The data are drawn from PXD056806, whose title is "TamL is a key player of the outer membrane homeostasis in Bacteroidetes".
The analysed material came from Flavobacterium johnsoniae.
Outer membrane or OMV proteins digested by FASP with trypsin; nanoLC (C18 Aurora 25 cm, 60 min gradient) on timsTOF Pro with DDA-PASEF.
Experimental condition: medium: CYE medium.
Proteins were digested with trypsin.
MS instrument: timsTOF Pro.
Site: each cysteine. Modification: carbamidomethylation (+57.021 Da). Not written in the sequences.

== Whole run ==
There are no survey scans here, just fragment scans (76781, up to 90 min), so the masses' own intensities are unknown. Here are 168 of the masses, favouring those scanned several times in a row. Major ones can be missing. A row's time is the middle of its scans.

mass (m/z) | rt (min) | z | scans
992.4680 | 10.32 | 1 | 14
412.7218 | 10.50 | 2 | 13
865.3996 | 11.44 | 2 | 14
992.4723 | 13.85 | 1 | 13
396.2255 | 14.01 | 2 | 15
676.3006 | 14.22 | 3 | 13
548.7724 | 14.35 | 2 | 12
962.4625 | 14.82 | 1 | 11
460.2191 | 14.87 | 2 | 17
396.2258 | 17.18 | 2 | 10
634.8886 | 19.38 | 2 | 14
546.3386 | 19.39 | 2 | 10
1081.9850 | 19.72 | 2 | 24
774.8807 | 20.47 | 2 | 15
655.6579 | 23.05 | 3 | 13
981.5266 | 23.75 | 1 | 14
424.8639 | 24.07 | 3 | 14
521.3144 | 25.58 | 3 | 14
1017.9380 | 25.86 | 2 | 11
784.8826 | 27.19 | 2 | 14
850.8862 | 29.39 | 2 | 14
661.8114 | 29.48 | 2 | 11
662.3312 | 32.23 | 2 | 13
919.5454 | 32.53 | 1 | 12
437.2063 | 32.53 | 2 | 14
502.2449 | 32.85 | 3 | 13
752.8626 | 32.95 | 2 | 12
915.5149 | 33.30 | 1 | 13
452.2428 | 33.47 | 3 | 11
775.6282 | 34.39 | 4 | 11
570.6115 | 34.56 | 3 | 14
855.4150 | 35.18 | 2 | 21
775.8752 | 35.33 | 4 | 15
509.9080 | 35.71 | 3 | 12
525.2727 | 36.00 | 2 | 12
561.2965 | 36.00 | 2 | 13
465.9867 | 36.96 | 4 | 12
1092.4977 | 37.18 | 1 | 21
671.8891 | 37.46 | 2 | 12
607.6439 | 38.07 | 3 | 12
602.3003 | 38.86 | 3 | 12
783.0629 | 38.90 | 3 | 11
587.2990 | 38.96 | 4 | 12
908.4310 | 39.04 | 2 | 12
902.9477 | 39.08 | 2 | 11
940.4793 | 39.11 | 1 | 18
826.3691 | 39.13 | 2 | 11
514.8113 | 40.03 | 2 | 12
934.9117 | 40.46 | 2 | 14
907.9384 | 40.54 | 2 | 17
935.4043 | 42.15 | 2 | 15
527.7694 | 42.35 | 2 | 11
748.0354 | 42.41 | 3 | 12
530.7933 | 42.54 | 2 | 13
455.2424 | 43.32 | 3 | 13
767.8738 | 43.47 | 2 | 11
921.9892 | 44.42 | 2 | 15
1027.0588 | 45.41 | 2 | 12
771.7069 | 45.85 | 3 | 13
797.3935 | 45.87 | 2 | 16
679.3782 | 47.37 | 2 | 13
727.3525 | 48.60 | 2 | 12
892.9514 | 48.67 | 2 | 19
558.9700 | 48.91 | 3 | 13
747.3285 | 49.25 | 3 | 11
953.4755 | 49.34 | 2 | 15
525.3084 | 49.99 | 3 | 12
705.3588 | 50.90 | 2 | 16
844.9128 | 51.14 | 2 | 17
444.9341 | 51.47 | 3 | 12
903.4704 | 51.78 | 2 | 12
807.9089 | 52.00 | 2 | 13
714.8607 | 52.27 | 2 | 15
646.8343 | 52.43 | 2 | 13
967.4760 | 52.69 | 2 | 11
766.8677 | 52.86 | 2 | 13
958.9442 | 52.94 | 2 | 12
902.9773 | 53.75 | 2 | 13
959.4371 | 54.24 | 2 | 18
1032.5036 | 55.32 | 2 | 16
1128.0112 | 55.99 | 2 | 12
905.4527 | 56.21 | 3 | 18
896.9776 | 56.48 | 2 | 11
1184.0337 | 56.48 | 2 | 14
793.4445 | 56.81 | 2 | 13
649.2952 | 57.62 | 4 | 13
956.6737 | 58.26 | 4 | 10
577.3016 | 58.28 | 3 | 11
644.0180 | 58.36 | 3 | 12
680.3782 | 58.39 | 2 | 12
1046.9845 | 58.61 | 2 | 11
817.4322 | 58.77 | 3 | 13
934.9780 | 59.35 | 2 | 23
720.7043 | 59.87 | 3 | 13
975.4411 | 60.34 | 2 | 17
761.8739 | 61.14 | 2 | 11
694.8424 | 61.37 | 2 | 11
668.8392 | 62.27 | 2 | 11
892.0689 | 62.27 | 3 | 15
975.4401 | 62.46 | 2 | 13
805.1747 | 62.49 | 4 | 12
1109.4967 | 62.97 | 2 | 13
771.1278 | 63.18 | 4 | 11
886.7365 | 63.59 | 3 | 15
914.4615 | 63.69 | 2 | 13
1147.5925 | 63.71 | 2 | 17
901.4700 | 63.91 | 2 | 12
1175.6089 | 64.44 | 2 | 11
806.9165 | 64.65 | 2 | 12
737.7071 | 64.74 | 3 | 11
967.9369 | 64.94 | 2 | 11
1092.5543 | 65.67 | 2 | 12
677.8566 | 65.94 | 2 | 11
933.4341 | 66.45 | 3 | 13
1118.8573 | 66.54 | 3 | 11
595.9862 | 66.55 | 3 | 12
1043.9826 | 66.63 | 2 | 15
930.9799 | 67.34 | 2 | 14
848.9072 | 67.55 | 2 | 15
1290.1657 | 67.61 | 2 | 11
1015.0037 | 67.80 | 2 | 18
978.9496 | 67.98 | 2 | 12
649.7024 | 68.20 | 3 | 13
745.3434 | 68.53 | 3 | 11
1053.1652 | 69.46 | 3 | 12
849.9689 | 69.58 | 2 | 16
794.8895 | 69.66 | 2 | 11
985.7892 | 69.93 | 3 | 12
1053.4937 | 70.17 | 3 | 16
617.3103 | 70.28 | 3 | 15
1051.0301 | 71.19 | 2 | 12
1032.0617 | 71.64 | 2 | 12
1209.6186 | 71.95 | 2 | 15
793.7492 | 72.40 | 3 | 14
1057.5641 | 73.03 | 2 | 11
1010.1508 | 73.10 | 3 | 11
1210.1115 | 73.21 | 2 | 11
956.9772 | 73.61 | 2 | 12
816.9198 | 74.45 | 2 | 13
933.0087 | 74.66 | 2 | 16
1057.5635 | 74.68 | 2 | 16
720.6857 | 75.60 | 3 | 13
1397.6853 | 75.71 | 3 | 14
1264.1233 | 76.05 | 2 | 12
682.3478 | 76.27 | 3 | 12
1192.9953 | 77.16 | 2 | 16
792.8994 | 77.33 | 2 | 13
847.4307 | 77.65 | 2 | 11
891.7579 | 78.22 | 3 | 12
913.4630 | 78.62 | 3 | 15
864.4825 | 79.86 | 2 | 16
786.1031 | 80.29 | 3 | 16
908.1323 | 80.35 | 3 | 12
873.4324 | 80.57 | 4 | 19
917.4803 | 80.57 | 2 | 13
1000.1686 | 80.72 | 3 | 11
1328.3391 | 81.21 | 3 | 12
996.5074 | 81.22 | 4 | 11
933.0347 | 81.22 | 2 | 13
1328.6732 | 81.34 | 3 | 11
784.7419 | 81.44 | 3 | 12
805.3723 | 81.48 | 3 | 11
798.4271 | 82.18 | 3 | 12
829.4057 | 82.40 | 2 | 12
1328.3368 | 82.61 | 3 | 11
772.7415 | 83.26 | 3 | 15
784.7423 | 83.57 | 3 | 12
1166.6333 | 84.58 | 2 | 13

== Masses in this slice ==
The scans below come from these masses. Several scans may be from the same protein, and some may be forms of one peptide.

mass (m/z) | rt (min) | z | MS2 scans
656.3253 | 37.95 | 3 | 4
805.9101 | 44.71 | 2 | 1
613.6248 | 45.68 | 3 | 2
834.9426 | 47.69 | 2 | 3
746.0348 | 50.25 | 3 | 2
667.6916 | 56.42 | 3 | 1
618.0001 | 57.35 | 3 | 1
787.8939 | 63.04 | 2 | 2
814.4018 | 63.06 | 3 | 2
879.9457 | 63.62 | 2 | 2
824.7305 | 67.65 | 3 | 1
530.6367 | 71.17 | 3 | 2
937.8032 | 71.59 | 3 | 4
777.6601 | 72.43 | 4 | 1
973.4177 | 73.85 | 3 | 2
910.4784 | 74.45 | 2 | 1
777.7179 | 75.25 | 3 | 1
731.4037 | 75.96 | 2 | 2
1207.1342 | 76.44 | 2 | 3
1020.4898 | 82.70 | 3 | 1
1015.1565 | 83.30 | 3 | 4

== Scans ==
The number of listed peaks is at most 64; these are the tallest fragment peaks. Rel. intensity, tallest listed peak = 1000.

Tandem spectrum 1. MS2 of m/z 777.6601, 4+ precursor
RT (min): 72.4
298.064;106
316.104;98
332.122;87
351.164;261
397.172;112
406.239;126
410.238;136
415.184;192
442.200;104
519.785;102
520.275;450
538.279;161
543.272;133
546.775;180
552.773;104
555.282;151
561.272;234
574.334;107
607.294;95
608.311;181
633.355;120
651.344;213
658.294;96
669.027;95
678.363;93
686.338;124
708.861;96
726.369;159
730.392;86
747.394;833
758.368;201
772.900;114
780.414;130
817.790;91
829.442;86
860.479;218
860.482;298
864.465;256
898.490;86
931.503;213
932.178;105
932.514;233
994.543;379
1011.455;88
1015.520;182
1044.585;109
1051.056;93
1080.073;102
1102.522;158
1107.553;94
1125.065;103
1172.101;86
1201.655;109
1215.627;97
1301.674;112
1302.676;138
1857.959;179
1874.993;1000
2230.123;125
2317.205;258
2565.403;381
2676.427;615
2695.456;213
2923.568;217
Plausible peptides: {"EGEVQNIHNVLFALNKPTDGAININTTGK": "99%"}
Peaks accounted for:
1874.993,y18
747.394,y7
2676.427,y25-NH3
520.275,y5
2565.403,y24
994.543,y19 2+
860.482,y8
864.465,y17 2+
932.514,y9 isotope
651.344,y13 2+
931.503,y9
415.184,b4
608.311,b11-H2O 2+
1857.959,y18-NH3
726.369,b13 2+
1102.522,b10-H2O
555.282,int(PTDGAI)
1302.676,y13 isotope
543.272,y11-H2O 2+
2230.123,b21-H2O
633.355,y6
397.172,b4-H2O
1301.674,y13
1215.627,b11-H2O
669.027,b18 3+
817.790,y23 3+
898.490,y25 3+
1172.101,b22-H2O 2+

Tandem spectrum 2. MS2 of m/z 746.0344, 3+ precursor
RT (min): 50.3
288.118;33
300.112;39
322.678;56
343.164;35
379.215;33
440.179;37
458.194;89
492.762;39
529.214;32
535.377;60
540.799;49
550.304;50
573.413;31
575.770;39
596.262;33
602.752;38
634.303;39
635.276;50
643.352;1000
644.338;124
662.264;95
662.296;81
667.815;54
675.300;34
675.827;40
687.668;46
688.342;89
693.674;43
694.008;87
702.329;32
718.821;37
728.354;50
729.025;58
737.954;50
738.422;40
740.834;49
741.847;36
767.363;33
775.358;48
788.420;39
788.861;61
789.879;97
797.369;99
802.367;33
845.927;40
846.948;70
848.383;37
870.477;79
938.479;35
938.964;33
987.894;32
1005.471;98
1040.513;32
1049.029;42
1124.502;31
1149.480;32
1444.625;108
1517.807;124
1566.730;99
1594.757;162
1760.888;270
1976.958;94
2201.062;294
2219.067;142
Plausible peptides: {"GTTTDAN[Deamidated]GKYELNNLPNGSLR": "85%"}
Peaks accounted for:
643.352,y6
1760.888,y16
1517.807,y13
797.369,b15 2+
662.264,b7
1976.958,y18
458.194,b5-H2O
870.477,y8
788.861,b15-NH3 2+
540.799,y10-NH3 2+
740.834,b14 2+
738.422,y7-H2O
492.762,y9 2+
343.164,b4-H2O
938.479,y17 2+
675.300,b13-NH3 2+
288.118,int(TDA)

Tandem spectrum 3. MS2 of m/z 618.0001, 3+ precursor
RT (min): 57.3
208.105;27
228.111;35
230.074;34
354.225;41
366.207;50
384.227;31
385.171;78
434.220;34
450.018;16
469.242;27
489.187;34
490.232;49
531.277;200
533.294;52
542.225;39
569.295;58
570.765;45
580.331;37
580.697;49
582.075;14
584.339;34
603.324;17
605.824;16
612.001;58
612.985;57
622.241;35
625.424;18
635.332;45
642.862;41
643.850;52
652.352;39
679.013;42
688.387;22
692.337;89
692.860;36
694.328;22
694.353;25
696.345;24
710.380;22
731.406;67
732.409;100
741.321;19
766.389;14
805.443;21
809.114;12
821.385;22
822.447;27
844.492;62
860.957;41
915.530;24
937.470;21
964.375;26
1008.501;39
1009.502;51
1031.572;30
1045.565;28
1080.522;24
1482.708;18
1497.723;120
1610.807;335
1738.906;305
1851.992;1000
Plausible peptides: {"IKLNDFIADKYPGTEK": "99%"}
Peaks accounted for:
1851.992,parent
1610.807,y14
1738.906,y15
531.277,y5
1497.723,y13
692.337,y12 2+
385.171,int(PGTE)
731.406,b6
844.492,b7
612.001,parent-H2O 3+
366.207,b6 2+
490.232,int(LNDF)
860.957,y15-H2O 2+
652.352,b11-H2O 2+
1008.501,y9
584.339,b5
434.220,y4
469.242,y8 2+
822.447,y7
915.530,b8
937.470,y8

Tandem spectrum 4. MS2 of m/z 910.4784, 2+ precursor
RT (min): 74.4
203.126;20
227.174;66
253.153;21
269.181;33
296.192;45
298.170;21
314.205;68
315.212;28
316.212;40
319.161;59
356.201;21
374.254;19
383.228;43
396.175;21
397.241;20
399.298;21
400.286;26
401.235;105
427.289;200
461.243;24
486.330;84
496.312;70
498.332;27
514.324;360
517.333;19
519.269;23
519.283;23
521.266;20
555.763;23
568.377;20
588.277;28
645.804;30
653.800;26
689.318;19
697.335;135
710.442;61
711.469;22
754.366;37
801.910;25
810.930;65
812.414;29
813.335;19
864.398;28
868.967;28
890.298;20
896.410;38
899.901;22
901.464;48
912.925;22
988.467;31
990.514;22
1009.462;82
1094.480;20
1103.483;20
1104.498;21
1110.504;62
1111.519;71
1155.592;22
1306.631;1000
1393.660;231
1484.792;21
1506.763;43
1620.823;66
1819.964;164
Plausible peptides: {"SLLLSPVTNNDFSIDGK": "90%"}
Peaks accounted for:
1306.631,y12
514.324,b5
1393.660,y13
427.289,b4
697.335,y13 2+
486.330,a5
1009.462,y9
496.312,b5-H2O
314.205,b3
227.174,int(LL)
1110.504,y10
710.442,b7
319.161,y3
901.464,parent-H2O 2+
296.192,b3-H2O
1506.763,y14
801.910,y15-NH3 2+
555.763,y10 2+
519.283,y5
399.298,a4
1484.792,b14-NH3

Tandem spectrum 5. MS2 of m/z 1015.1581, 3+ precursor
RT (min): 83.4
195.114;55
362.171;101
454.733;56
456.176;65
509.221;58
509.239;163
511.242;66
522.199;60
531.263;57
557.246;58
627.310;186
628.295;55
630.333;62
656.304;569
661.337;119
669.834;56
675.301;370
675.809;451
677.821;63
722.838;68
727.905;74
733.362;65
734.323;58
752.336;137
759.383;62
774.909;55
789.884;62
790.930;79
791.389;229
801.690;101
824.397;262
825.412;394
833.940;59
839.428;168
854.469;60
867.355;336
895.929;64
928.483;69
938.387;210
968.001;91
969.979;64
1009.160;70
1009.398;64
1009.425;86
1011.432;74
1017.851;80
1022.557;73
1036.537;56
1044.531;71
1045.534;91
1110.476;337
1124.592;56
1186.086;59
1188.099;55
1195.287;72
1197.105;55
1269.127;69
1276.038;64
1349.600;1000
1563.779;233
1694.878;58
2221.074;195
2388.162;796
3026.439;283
Plausible peptides: {"VFDFFPAPGQFINTLPAATAADTDETMR": "90%"}
Peaks accounted for:
1349.600,y13
2388.162,y23
656.304,b5
675.301,y13 2+
1110.476,y10
867.355,y7
824.397,b7
1563.779,b14-H2O
938.387,y8
509.239,b4
752.336,y6
362.171,b3
1009.425,y9
1009.160,parent-H2O 3+
722.838,y14-H2O 2+
895.929,y17 2+
1186.086,y23-NH3 2+
734.323,y6-H2O
1694.878,b15

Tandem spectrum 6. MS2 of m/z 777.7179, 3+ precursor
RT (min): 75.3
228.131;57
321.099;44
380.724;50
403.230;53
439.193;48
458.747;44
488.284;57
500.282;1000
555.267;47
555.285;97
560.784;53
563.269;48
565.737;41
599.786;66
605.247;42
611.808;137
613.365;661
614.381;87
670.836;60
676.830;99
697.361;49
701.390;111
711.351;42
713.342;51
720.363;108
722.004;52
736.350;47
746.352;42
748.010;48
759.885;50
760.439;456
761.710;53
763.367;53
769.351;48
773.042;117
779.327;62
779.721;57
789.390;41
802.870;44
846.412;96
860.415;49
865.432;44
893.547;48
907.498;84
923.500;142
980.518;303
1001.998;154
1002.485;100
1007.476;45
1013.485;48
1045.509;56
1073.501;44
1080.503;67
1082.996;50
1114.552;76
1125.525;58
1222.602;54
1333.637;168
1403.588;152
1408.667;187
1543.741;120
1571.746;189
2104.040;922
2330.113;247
Plausible peptides: {"NITSIAHGIEGEEGYFLPLDR": "90%"}
Peaks accounted for:
500.282,y4
2104.040,y19
613.365,y5
760.439,y6
980.518,y8
1571.746,b15
1408.667,b14
1333.637,b13-H2O
1001.998,y18 2+
923.500,y7
611.808,b12 2+
1543.741,a15
720.363,b7-NH3
555.285,y9 2+
907.498,b9
228.131,b2
1222.602,b12
403.230,y3
380.724,y6 2+
789.390,y14-NH3 2+

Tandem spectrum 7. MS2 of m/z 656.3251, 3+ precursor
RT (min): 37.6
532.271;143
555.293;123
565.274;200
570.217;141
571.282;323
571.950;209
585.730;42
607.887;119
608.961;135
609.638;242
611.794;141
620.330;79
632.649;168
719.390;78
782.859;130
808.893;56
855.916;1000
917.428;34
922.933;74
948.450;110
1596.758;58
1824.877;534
Plausible peptides: {"AANPNNFEKDFVETDKK": "90%"}
Peaks accounted for:
855.916,y14 2+
1824.877,y15
608.961,y15 3+
555.293,y9 2+
948.450,y16 2+
620.330,y5
719.390,y6
1596.758,y13-NH3

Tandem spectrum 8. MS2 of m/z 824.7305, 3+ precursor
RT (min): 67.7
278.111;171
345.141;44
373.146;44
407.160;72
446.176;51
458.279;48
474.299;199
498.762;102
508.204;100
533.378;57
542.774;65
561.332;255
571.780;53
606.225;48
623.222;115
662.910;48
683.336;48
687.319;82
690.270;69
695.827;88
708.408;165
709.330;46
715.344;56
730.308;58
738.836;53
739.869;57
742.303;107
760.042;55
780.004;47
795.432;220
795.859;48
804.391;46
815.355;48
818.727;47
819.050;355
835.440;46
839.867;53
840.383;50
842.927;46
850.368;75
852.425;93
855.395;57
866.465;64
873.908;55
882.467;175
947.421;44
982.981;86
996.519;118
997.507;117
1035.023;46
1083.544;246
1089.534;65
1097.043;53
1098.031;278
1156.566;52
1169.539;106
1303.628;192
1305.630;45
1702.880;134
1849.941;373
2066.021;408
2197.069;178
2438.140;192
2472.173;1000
Plausible peptides: {"YNETDFKTGIGYSNSSFSSVLR": "99%"}
Peaks accounted for:
2472.173,parent
2066.021,y19
1849.941,y17
819.050,parent-NH3 3+
1098.031,y20 2+
561.332,y5
1083.544,y10
795.432,y7
474.299,y4
1303.628,y12
882.467,y8
278.111,b2
708.408,y6
1702.880,y16
996.519,y9
623.222,b5
1169.539,b10
498.762,y9 2+
508.204,b4
982.981,y18 2+
407.160,b3
1089.534,y20-NH3 2+
738.836,b13 2+
795.859,b14 2+
818.727,parent-H2O 3+
842.927,y16-H2O 2+
345.141,int(NET)
947.421,b17-H2O 2+

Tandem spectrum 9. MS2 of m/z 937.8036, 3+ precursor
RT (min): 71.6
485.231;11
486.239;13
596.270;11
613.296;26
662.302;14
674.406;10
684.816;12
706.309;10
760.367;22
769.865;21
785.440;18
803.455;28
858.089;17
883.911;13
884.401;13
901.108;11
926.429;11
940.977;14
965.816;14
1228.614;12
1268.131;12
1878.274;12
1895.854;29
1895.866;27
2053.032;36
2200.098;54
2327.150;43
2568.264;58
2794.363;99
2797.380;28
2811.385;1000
Plausible peptides: {"IENQQFGDEHGLGLNDAGIESVEVIK": "90%"}
Peaks accounted for:
2811.385,parent
2327.150,y22
1895.854,b18
803.455,y7
613.296,b5
760.367,b6
769.865,b14 2+
785.440,y7-H2O
884.401,b16 2+
684.816,b12 2+
485.231,b4
596.270,b5-NH3
674.406,y6

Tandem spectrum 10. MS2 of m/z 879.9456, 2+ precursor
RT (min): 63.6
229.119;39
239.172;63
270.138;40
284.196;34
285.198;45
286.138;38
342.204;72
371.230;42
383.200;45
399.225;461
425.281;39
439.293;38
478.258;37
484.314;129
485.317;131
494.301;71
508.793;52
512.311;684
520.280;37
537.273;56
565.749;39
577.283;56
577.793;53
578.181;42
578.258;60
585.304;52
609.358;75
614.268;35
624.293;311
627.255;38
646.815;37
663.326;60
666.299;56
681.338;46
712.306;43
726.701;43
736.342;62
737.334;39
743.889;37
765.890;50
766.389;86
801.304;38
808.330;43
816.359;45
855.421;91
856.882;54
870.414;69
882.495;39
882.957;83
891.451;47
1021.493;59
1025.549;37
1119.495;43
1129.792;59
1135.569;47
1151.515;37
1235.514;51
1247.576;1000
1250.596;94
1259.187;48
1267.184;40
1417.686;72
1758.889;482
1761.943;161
Plausible peptides: {"LDIGIPEDGIAEQSSSK": "90%"}
Peaks accounted for:
1247.576,y12
512.311,b5
1758.889,parent
399.225,b4
624.293,y12 2+
484.314,a5
766.389,y15 2+ isotope
609.358,b6
342.204,b3
1417.686,y14
494.301,b5-H2O
1021.493,y10
765.890,y15 2+
371.230,a4
229.119,b2
284.196,int(IGI)

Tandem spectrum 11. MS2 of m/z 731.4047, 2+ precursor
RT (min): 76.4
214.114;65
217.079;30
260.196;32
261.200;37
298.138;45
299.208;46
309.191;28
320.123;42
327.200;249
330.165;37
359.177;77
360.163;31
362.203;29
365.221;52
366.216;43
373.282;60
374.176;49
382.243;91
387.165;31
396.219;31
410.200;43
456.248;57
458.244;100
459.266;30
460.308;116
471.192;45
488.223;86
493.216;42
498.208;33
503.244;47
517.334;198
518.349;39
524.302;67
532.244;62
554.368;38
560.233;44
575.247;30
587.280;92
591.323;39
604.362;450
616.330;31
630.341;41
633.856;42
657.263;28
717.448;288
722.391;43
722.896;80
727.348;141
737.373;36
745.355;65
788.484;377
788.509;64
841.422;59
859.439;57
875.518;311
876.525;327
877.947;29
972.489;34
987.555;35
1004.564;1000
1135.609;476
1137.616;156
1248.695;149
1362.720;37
Plausible peptides: {"VNLMESALSGSILK": "99%"}
Peaks accounted for:
1004.564,y10
1135.609,y11
604.362,y6
788.484,y8
876.525,y9 isotope
875.518,y9
717.448,y7
327.200,b3
517.334,y5
1248.695,y12
727.348,b7-H2O
460.308,y4
458.244,b4
587.280,b5
722.896,parent-NH3 2+
359.177,int(NLM)
214.114,b2
745.355,b7
373.282,y3
841.422,b8-NH3
374.176,int(LME)
299.208,a3
722.391,parent-H2O 2+
1362.720,y13
260.196,y2
616.330,y12-NH3 2+
217.079,int(ES)
309.191,b3-H2O

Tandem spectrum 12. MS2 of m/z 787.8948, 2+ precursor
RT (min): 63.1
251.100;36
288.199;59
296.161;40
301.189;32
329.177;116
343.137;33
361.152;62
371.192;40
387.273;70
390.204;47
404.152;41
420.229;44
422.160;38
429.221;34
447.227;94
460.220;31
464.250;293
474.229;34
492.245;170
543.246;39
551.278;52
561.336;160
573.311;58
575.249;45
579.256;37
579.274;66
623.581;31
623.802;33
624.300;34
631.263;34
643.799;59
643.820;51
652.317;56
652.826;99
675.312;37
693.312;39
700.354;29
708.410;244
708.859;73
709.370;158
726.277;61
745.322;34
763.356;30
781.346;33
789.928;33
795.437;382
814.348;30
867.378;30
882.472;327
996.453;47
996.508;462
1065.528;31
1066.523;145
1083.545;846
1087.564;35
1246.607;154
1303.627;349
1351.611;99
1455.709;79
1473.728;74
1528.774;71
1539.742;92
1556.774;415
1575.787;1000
Against scan 8, this peptide measures about 897.39 Da lighter. Shared peaks include that scan's y5, y6, y7, y8, y9, y10 and y12.
Plausible peptides: {"TGIGYSNSSFSSVLR": "99%"}
Peaks accounted for:
1083.545,y10
996.508,y9
795.437,y7
1303.627,y12
882.472,y8
464.250,a5
708.410,y6
492.245,b5
561.336,y5
1246.607,y11
1066.523,y10-NH3
329.177,b4
1455.709,y14-H2O
1473.728,y14
708.859,y13 2+
387.273,y3
579.274,b6
288.199,y2
643.799,y12-NH3 2+
652.317,y12 2+
996.453,b10-H2O
693.312,b7
675.312,b7-H2O
251.100,int(YS)
474.229,b5-H2O
624.300,y11 2+ isotope
623.802,y11 2+
301.189,a4
1065.528,y10-H2O
867.378,b9
700.354,y13-NH3 2+

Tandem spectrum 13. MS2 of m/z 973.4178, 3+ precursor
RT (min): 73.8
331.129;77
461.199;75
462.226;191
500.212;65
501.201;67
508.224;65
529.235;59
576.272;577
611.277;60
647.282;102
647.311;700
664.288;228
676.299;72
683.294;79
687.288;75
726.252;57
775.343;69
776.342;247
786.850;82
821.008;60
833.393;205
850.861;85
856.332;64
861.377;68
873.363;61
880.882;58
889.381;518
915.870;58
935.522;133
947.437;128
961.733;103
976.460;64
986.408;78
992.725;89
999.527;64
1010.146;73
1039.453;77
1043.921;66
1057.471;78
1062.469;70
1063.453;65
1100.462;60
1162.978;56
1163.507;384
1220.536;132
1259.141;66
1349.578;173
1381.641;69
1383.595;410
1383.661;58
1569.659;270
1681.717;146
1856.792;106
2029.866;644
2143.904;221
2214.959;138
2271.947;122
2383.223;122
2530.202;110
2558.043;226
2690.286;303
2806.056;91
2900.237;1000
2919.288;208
Plausible peptides: {"SGTGTNWANPAYEWGYTDNWANTDAR": "99%"}
Peaks accounted for:
647.311,y6
2029.866,y17
576.272,y5
889.381,b9
1383.595,y12
1163.507,y10
1569.659,y13
776.342,y13-H2O 2+
2558.043,b23
2143.904,y18
833.393,y7
462.226,y4
1349.578,b13
2214.959,y19
1220.536,b12
947.437,y8
2271.947,b20
1856.792,b17
647.282,int(PAYEW)
683.294,y12-H2O 2+
1057.471,b11
1039.453,b11-H2O
1062.469,y9
775.343,b8
501.201,b6-NH3
500.212,b6-H2O
1063.453,y18-H2O 2+
508.224,int(WGYT)

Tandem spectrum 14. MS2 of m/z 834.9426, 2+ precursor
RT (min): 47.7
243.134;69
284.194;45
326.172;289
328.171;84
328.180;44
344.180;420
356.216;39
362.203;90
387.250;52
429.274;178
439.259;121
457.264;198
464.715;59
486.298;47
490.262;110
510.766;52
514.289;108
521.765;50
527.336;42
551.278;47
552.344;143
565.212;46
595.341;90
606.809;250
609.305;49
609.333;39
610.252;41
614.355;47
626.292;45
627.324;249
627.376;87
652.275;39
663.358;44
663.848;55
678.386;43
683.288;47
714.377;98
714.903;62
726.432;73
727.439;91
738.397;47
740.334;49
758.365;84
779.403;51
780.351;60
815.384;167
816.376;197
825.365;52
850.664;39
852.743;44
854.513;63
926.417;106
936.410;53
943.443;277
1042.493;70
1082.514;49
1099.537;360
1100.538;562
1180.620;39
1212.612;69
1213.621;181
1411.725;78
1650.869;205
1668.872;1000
Plausible peptides: {"IETIIGVQGMHQTNK": "50%", "IETILGVQGMHQTNK": "50%"}
Leucine and isoleucine cannot be told apart here.
Peaks accounted for, assuming the first:
1668.872,parent
344.180,b3
1099.537,y10
326.172,b3-H2O
943.443,y8
606.809,y11 2+
627.324,y5
457.264,b4
429.274,a4
815.384,y7
552.344,b5-H2O
439.259,b4-H2O
490.262,y4
926.417,y8-NH3
362.203,y3
627.376,b6
758.365,y6
726.432,b7
1042.493,y9
243.134,b2
1212.612,y11
854.513,b8
521.765,y9 2+
609.305,y5-H2O
1082.514,y10-NH3
663.358,y12 2+

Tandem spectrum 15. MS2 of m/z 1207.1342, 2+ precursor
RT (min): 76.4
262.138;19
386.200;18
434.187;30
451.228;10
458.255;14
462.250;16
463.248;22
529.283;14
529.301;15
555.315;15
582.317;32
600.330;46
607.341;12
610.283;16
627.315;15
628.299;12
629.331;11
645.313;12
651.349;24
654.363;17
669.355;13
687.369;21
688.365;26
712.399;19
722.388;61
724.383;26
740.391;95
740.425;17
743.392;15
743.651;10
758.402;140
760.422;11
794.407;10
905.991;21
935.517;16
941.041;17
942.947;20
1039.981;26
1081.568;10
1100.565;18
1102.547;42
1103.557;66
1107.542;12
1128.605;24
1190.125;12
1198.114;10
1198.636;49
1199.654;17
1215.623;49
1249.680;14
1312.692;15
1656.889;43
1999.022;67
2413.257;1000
Plausible peptides: {"TISINASAPEITLPNPAGGFTVDK": "90%"}
Peaks accounted for:
2413.257,parent
758.402,b8
740.391,b8-H2O
1999.022,y20
1198.636,b12
1215.623,y12
600.330,b6
1102.547,y11
582.317,b6-H2O
687.369,b7
262.138,y2
386.200,int(SINA)
462.250,y4
529.301,b5
669.355,b7-H2O
794.407,y8
1198.114,parent-H2O 2+

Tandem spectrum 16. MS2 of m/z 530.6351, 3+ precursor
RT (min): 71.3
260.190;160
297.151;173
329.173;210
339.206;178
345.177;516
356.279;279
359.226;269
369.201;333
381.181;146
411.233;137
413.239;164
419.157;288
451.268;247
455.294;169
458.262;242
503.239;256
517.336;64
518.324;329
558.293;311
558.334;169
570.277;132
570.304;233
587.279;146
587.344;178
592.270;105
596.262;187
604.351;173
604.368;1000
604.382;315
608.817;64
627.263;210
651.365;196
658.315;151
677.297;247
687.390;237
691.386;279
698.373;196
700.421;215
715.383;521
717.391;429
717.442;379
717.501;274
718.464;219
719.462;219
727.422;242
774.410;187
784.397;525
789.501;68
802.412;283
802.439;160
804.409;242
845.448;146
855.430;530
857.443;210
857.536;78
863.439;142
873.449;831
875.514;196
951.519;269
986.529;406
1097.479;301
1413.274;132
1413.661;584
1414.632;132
Compared with scan 11, this peptide measures about 128.09 Da heavier. Shared peaks include that scan's y5, y6, y7 and y9. Moved by the same mass: that scan's b3 to 455.294 (b4 here), b5 to 715.383 (b6 here), b7 to 873.449 (b8 here).
Plausible peptides: {"KVNLMESALSGSILK": "90%"}
Peaks accounted for:
604.368,y6
873.449,b8
855.430,b8-H2O
784.397,b7-H2O
715.383,b6
345.177,int(LSGS)
986.529,b9
717.442,y7
419.157,int(MESA)
802.412,b7
359.226,y7 2+
700.421,y7-NH3
875.514,y9
774.410,a7
587.344,y6-NH3
455.294,b4
845.448,a8
517.336,y5

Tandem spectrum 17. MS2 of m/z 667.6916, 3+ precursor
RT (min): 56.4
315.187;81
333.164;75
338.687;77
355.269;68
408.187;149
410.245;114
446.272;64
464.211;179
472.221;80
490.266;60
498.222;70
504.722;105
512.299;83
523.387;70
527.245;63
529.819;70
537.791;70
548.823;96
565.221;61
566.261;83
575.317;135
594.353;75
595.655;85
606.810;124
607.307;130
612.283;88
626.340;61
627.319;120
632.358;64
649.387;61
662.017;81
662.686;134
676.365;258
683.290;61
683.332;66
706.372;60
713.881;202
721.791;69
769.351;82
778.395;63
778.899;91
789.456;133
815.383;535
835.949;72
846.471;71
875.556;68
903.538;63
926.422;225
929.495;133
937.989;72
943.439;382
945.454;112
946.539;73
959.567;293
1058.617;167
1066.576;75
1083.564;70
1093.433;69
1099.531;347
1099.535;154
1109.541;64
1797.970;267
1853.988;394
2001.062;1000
Plausible peptides: {"FGKIETIIGVQGMHQTNK": "50%", "FGKIETILGVQGMHQTNK": "50%"}
Leucine and isoleucine cannot be told apart here.
Peaks accounted for, assuming the first:
2001.062,parent
815.383,y7
1853.988,y17
943.439,y8
1099.531,y10
959.567,b9
676.365,b6
926.422,y8-NH3
713.881,y13 2+
1058.617,b10
575.317,b5
789.456,b7
607.307,y11 2+ isotope
606.810,y11 2+
627.319,y5
778.899,y14 2+ isotope
315.187,b3-H2O
662.017,parent-NH3 3+
472.221,y8 2+
338.687,b6 2+
529.819,b10 2+
446.272,b4
778.395,y14 2+
490.266,y4

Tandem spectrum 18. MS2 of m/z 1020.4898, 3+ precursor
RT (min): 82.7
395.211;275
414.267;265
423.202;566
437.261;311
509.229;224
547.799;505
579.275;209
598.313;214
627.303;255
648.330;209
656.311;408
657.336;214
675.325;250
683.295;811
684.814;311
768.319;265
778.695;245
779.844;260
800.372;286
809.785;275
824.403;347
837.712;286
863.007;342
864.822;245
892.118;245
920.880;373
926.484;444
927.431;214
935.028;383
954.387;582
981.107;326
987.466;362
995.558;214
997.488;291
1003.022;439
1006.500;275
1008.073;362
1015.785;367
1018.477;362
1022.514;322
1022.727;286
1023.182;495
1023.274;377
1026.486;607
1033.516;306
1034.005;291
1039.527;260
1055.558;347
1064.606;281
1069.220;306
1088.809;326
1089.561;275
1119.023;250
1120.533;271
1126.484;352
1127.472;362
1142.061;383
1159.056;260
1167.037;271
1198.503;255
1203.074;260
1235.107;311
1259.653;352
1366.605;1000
Against scan 5, the neutral mass is about 16.00 Da heavier. Shared peaks include scan 5's b5 and b7. Moved by the same mass, divided by the ion's charge: that scan's y6 to 768.319, y8 to 954.387, y10 to 1126.484, y13 2+ to 683.295.
Plausible peptides: {"VFDFFPAPGQFINTLPAATAADTDETM[Oxidation]R": "90%"}
Peaks accounted for:
683.295,y13 2+
954.387,y8
423.202,y3
656.311,b5
987.466,y27 3+
1126.484,y10
824.403,b7
768.319,y6

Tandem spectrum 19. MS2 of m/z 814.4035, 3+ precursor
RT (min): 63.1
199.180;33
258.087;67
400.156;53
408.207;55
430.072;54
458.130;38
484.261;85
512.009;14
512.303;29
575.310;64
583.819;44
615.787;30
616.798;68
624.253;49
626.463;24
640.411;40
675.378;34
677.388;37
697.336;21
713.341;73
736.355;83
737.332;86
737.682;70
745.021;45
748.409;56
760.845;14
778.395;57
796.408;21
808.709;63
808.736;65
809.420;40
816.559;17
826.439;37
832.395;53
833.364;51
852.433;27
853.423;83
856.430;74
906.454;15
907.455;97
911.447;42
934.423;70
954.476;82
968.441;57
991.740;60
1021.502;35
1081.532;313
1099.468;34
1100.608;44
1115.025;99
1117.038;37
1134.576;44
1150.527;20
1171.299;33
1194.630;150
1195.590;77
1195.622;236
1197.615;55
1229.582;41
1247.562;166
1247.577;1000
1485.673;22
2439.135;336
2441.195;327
Compared with scan 10, this peptide measures about 682.31 Da heavier. The peaks in common include that scan's y12. Shifted by that mass: scan 10's b4 to 1081.532 (b9 here), b5 to 1194.630 (b10 here).
Plausible peptides: {"YNYNKLDIGIPEDGIAEQSSSK": "90%"}
Peaks accounted for:
1247.577,y12
2441.195,parent
1081.532,b9
1194.630,b10
736.355,y7
853.423,b15 2+
808.736,parent-NH3 3+
778.395,b6-H2O
408.207,y4
832.395,y8-NH3
1229.582,y12-H2O
615.787,y12-NH3 2+
796.408,b6
1150.527,y11
906.454,y9

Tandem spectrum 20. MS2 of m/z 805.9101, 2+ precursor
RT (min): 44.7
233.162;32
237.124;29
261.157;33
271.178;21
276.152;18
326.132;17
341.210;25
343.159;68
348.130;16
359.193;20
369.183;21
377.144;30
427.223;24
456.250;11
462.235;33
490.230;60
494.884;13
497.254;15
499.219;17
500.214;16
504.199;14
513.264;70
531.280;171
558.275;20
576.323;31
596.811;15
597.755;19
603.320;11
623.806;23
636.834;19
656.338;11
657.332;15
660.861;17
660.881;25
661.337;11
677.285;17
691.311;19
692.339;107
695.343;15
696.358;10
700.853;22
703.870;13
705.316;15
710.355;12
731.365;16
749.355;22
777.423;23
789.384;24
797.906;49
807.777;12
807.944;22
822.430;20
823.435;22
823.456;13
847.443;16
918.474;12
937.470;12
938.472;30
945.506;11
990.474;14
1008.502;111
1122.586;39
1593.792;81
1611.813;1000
Against scan 3, this peptide measures about 241.17 Da lighter. The peaks in common include scan 3's y5, y7, y8, y9 and y12 2+. Shifted by that mass: that scan's b5 to 343.159 (b3 here), b6 to 490.230 (b4 here), b7 to 603.320 (b5 here).
Plausible peptides: {"LNDFIADKYPGTEK": "99%"}
Peaks accounted for:
531.280,y5
1008.502,y9
692.339,y12 2+
513.264,y5-H2O
343.159,b3
490.230,b4
462.235,a4
377.144,int(NDF)
789.384,b7
749.355,y13 2+
822.430,y7
359.193,y3-H2O
276.152,y2
326.132,b3-NH3
657.332,b6-NH3
990.474,y9-H2O
937.470,y8
656.338,b6-H2O
603.320,b5

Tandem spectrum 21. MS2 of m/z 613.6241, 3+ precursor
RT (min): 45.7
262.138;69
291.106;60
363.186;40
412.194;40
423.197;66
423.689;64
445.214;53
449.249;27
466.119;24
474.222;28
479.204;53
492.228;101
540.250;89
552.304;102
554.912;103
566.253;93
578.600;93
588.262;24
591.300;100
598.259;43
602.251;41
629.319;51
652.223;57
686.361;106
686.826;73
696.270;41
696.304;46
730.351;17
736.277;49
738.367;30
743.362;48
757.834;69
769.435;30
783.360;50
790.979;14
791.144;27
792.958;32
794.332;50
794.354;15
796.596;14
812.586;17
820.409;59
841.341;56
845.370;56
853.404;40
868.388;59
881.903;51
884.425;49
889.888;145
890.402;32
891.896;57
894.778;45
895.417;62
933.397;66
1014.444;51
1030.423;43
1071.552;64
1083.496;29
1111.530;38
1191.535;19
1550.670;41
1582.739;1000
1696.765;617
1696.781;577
Compared with scan 7, the neutral mass is about 128.10 Da lighter. Shifted by that mass: scan 7's y5 to 492.228 (y4 here), y6 to 591.300 (y5 here), y15 to 1696.781 (y14 here).
Plausible peptides: {"AANPNNFEKDFVETDK": "99%"}
Peaks accounted for:
1582.739,y13
1696.781,y14
492.228,y4
591.300,y5
262.138,y2
841.341,b8-NH3
783.360,y13-NH3 2+
884.425,y15 2+
363.186,y3
853.404,y7
738.367,y6
1083.496,b10-H2O
474.222,y4-H2O
730.351,int(PNNFEK)

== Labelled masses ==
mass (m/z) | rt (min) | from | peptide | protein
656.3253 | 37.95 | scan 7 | AANPNNFEKDFVETDKK | Cytochrome c assembly protein (A5FFP0)
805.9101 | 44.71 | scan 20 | LNDFIADKYPGTEK | Cytochrome c assembly protein (A5FFP0)
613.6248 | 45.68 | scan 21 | AANPNNFEKDFVETDK | Cytochrome c assembly protein (A5FFP0)
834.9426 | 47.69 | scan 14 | IETIIGVQGMHQTNK (I or L uncertain) | SusC-like TonB-dependent receptor (A5FKB8)
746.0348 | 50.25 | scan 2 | GTTTDAN[Deamidated]GKYELNNLPNGSLR | SusC-like TonB-dependent receptor (A5FKB8)
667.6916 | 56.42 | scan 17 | FGKIETIIGVQGMHQTNK (I or L uncertain) | SusC-like TonB-dependent receptor (A5FKB8)
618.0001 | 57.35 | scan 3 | IKLNDFIADKYPGTEK | Cytochrome c assembly protein (A5FFP0)
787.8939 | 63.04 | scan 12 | TGIGYSNSSFSSVLR | SusC-like TonB-dependent receptor (A5FKB8)
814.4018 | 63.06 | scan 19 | YNYNKLDIGIPEDGIAEQSSSK | SusC-like TonB-dependent receptor (A5FKB8)
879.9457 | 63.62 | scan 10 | LDIGIPEDGIAEQSSSK | SusC-like TonB-dependent receptor (A5FKB8)
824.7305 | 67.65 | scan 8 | YNETDFKTGIGYSNSSFSSVLR | SusC-like TonB-dependent receptor (A5FKB8)
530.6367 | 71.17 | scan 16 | KVNLMESALSGSILK | Cytochrome c assembly protein (A5FFP0)
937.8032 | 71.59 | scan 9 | IENQQFGDEHGLGLNDAGIESVEVIK | SusC-like TonB-dependent receptor (A5FKB8)
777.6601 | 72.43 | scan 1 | EGEVQNIHNVLFALNKPTDGAININTTGK | Cytochrome c assembly protein (A5FFP0)
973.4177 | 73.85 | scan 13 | SGTGTNWANPAYEWGYTDNWANTDAR | PKD domain containing protein (A5FIR6)
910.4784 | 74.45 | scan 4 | SLLLSPVTNNDFSIDGK | Cytochrome c assembly protein (A5FFP0)
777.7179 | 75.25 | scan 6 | NITSIAHGIEGEEGYFLPLDR | SusC-like TonB-dependent receptor (A5FKB8)
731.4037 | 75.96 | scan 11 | VNLMESALSGSILK | Cytochrome c assembly protein (A5FFP0)
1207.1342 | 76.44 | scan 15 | TISINASAPEITLPNPAGGFTVDK | PKD domain containing protein (A5FIR6)
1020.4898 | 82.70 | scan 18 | VFDFFPAPGQFINTLPAATAADTDETM[Oxidation]R | PKD domain containing protein (A5FIR6)
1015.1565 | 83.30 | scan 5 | VFDFFPAPGQFINTLPAATAADTDETMR | PKD domain containing protein (A5FIR6)

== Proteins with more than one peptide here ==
- Scans 1, 3, 4, 7, 11, 16, 20 and 21: 8 peptides of Cytochrome c assembly protein (Fjoh_2951, A5FFP0). These scans cover residues 143-159, 207-235, 357-372 and 648-678 of its 1074 residues.
- Scans 2, 6, 8, 9, 10, 12, 14, 17 and 19: 9 peptides of SusC-like TonB-dependent receptor (Fjoh_1314, A5FKB8). These scans cover residues 47-67, 179-204, 288-331, 398-415 and 456-476 of its 735 residues.
- Scans 5, 13, 15 and 18: 3 peptides of PKD domain containing protein (Fjoh_1873, A5FIR6). These scans cover residues 162-185, 261-288 and 441-466 of its 519 residues.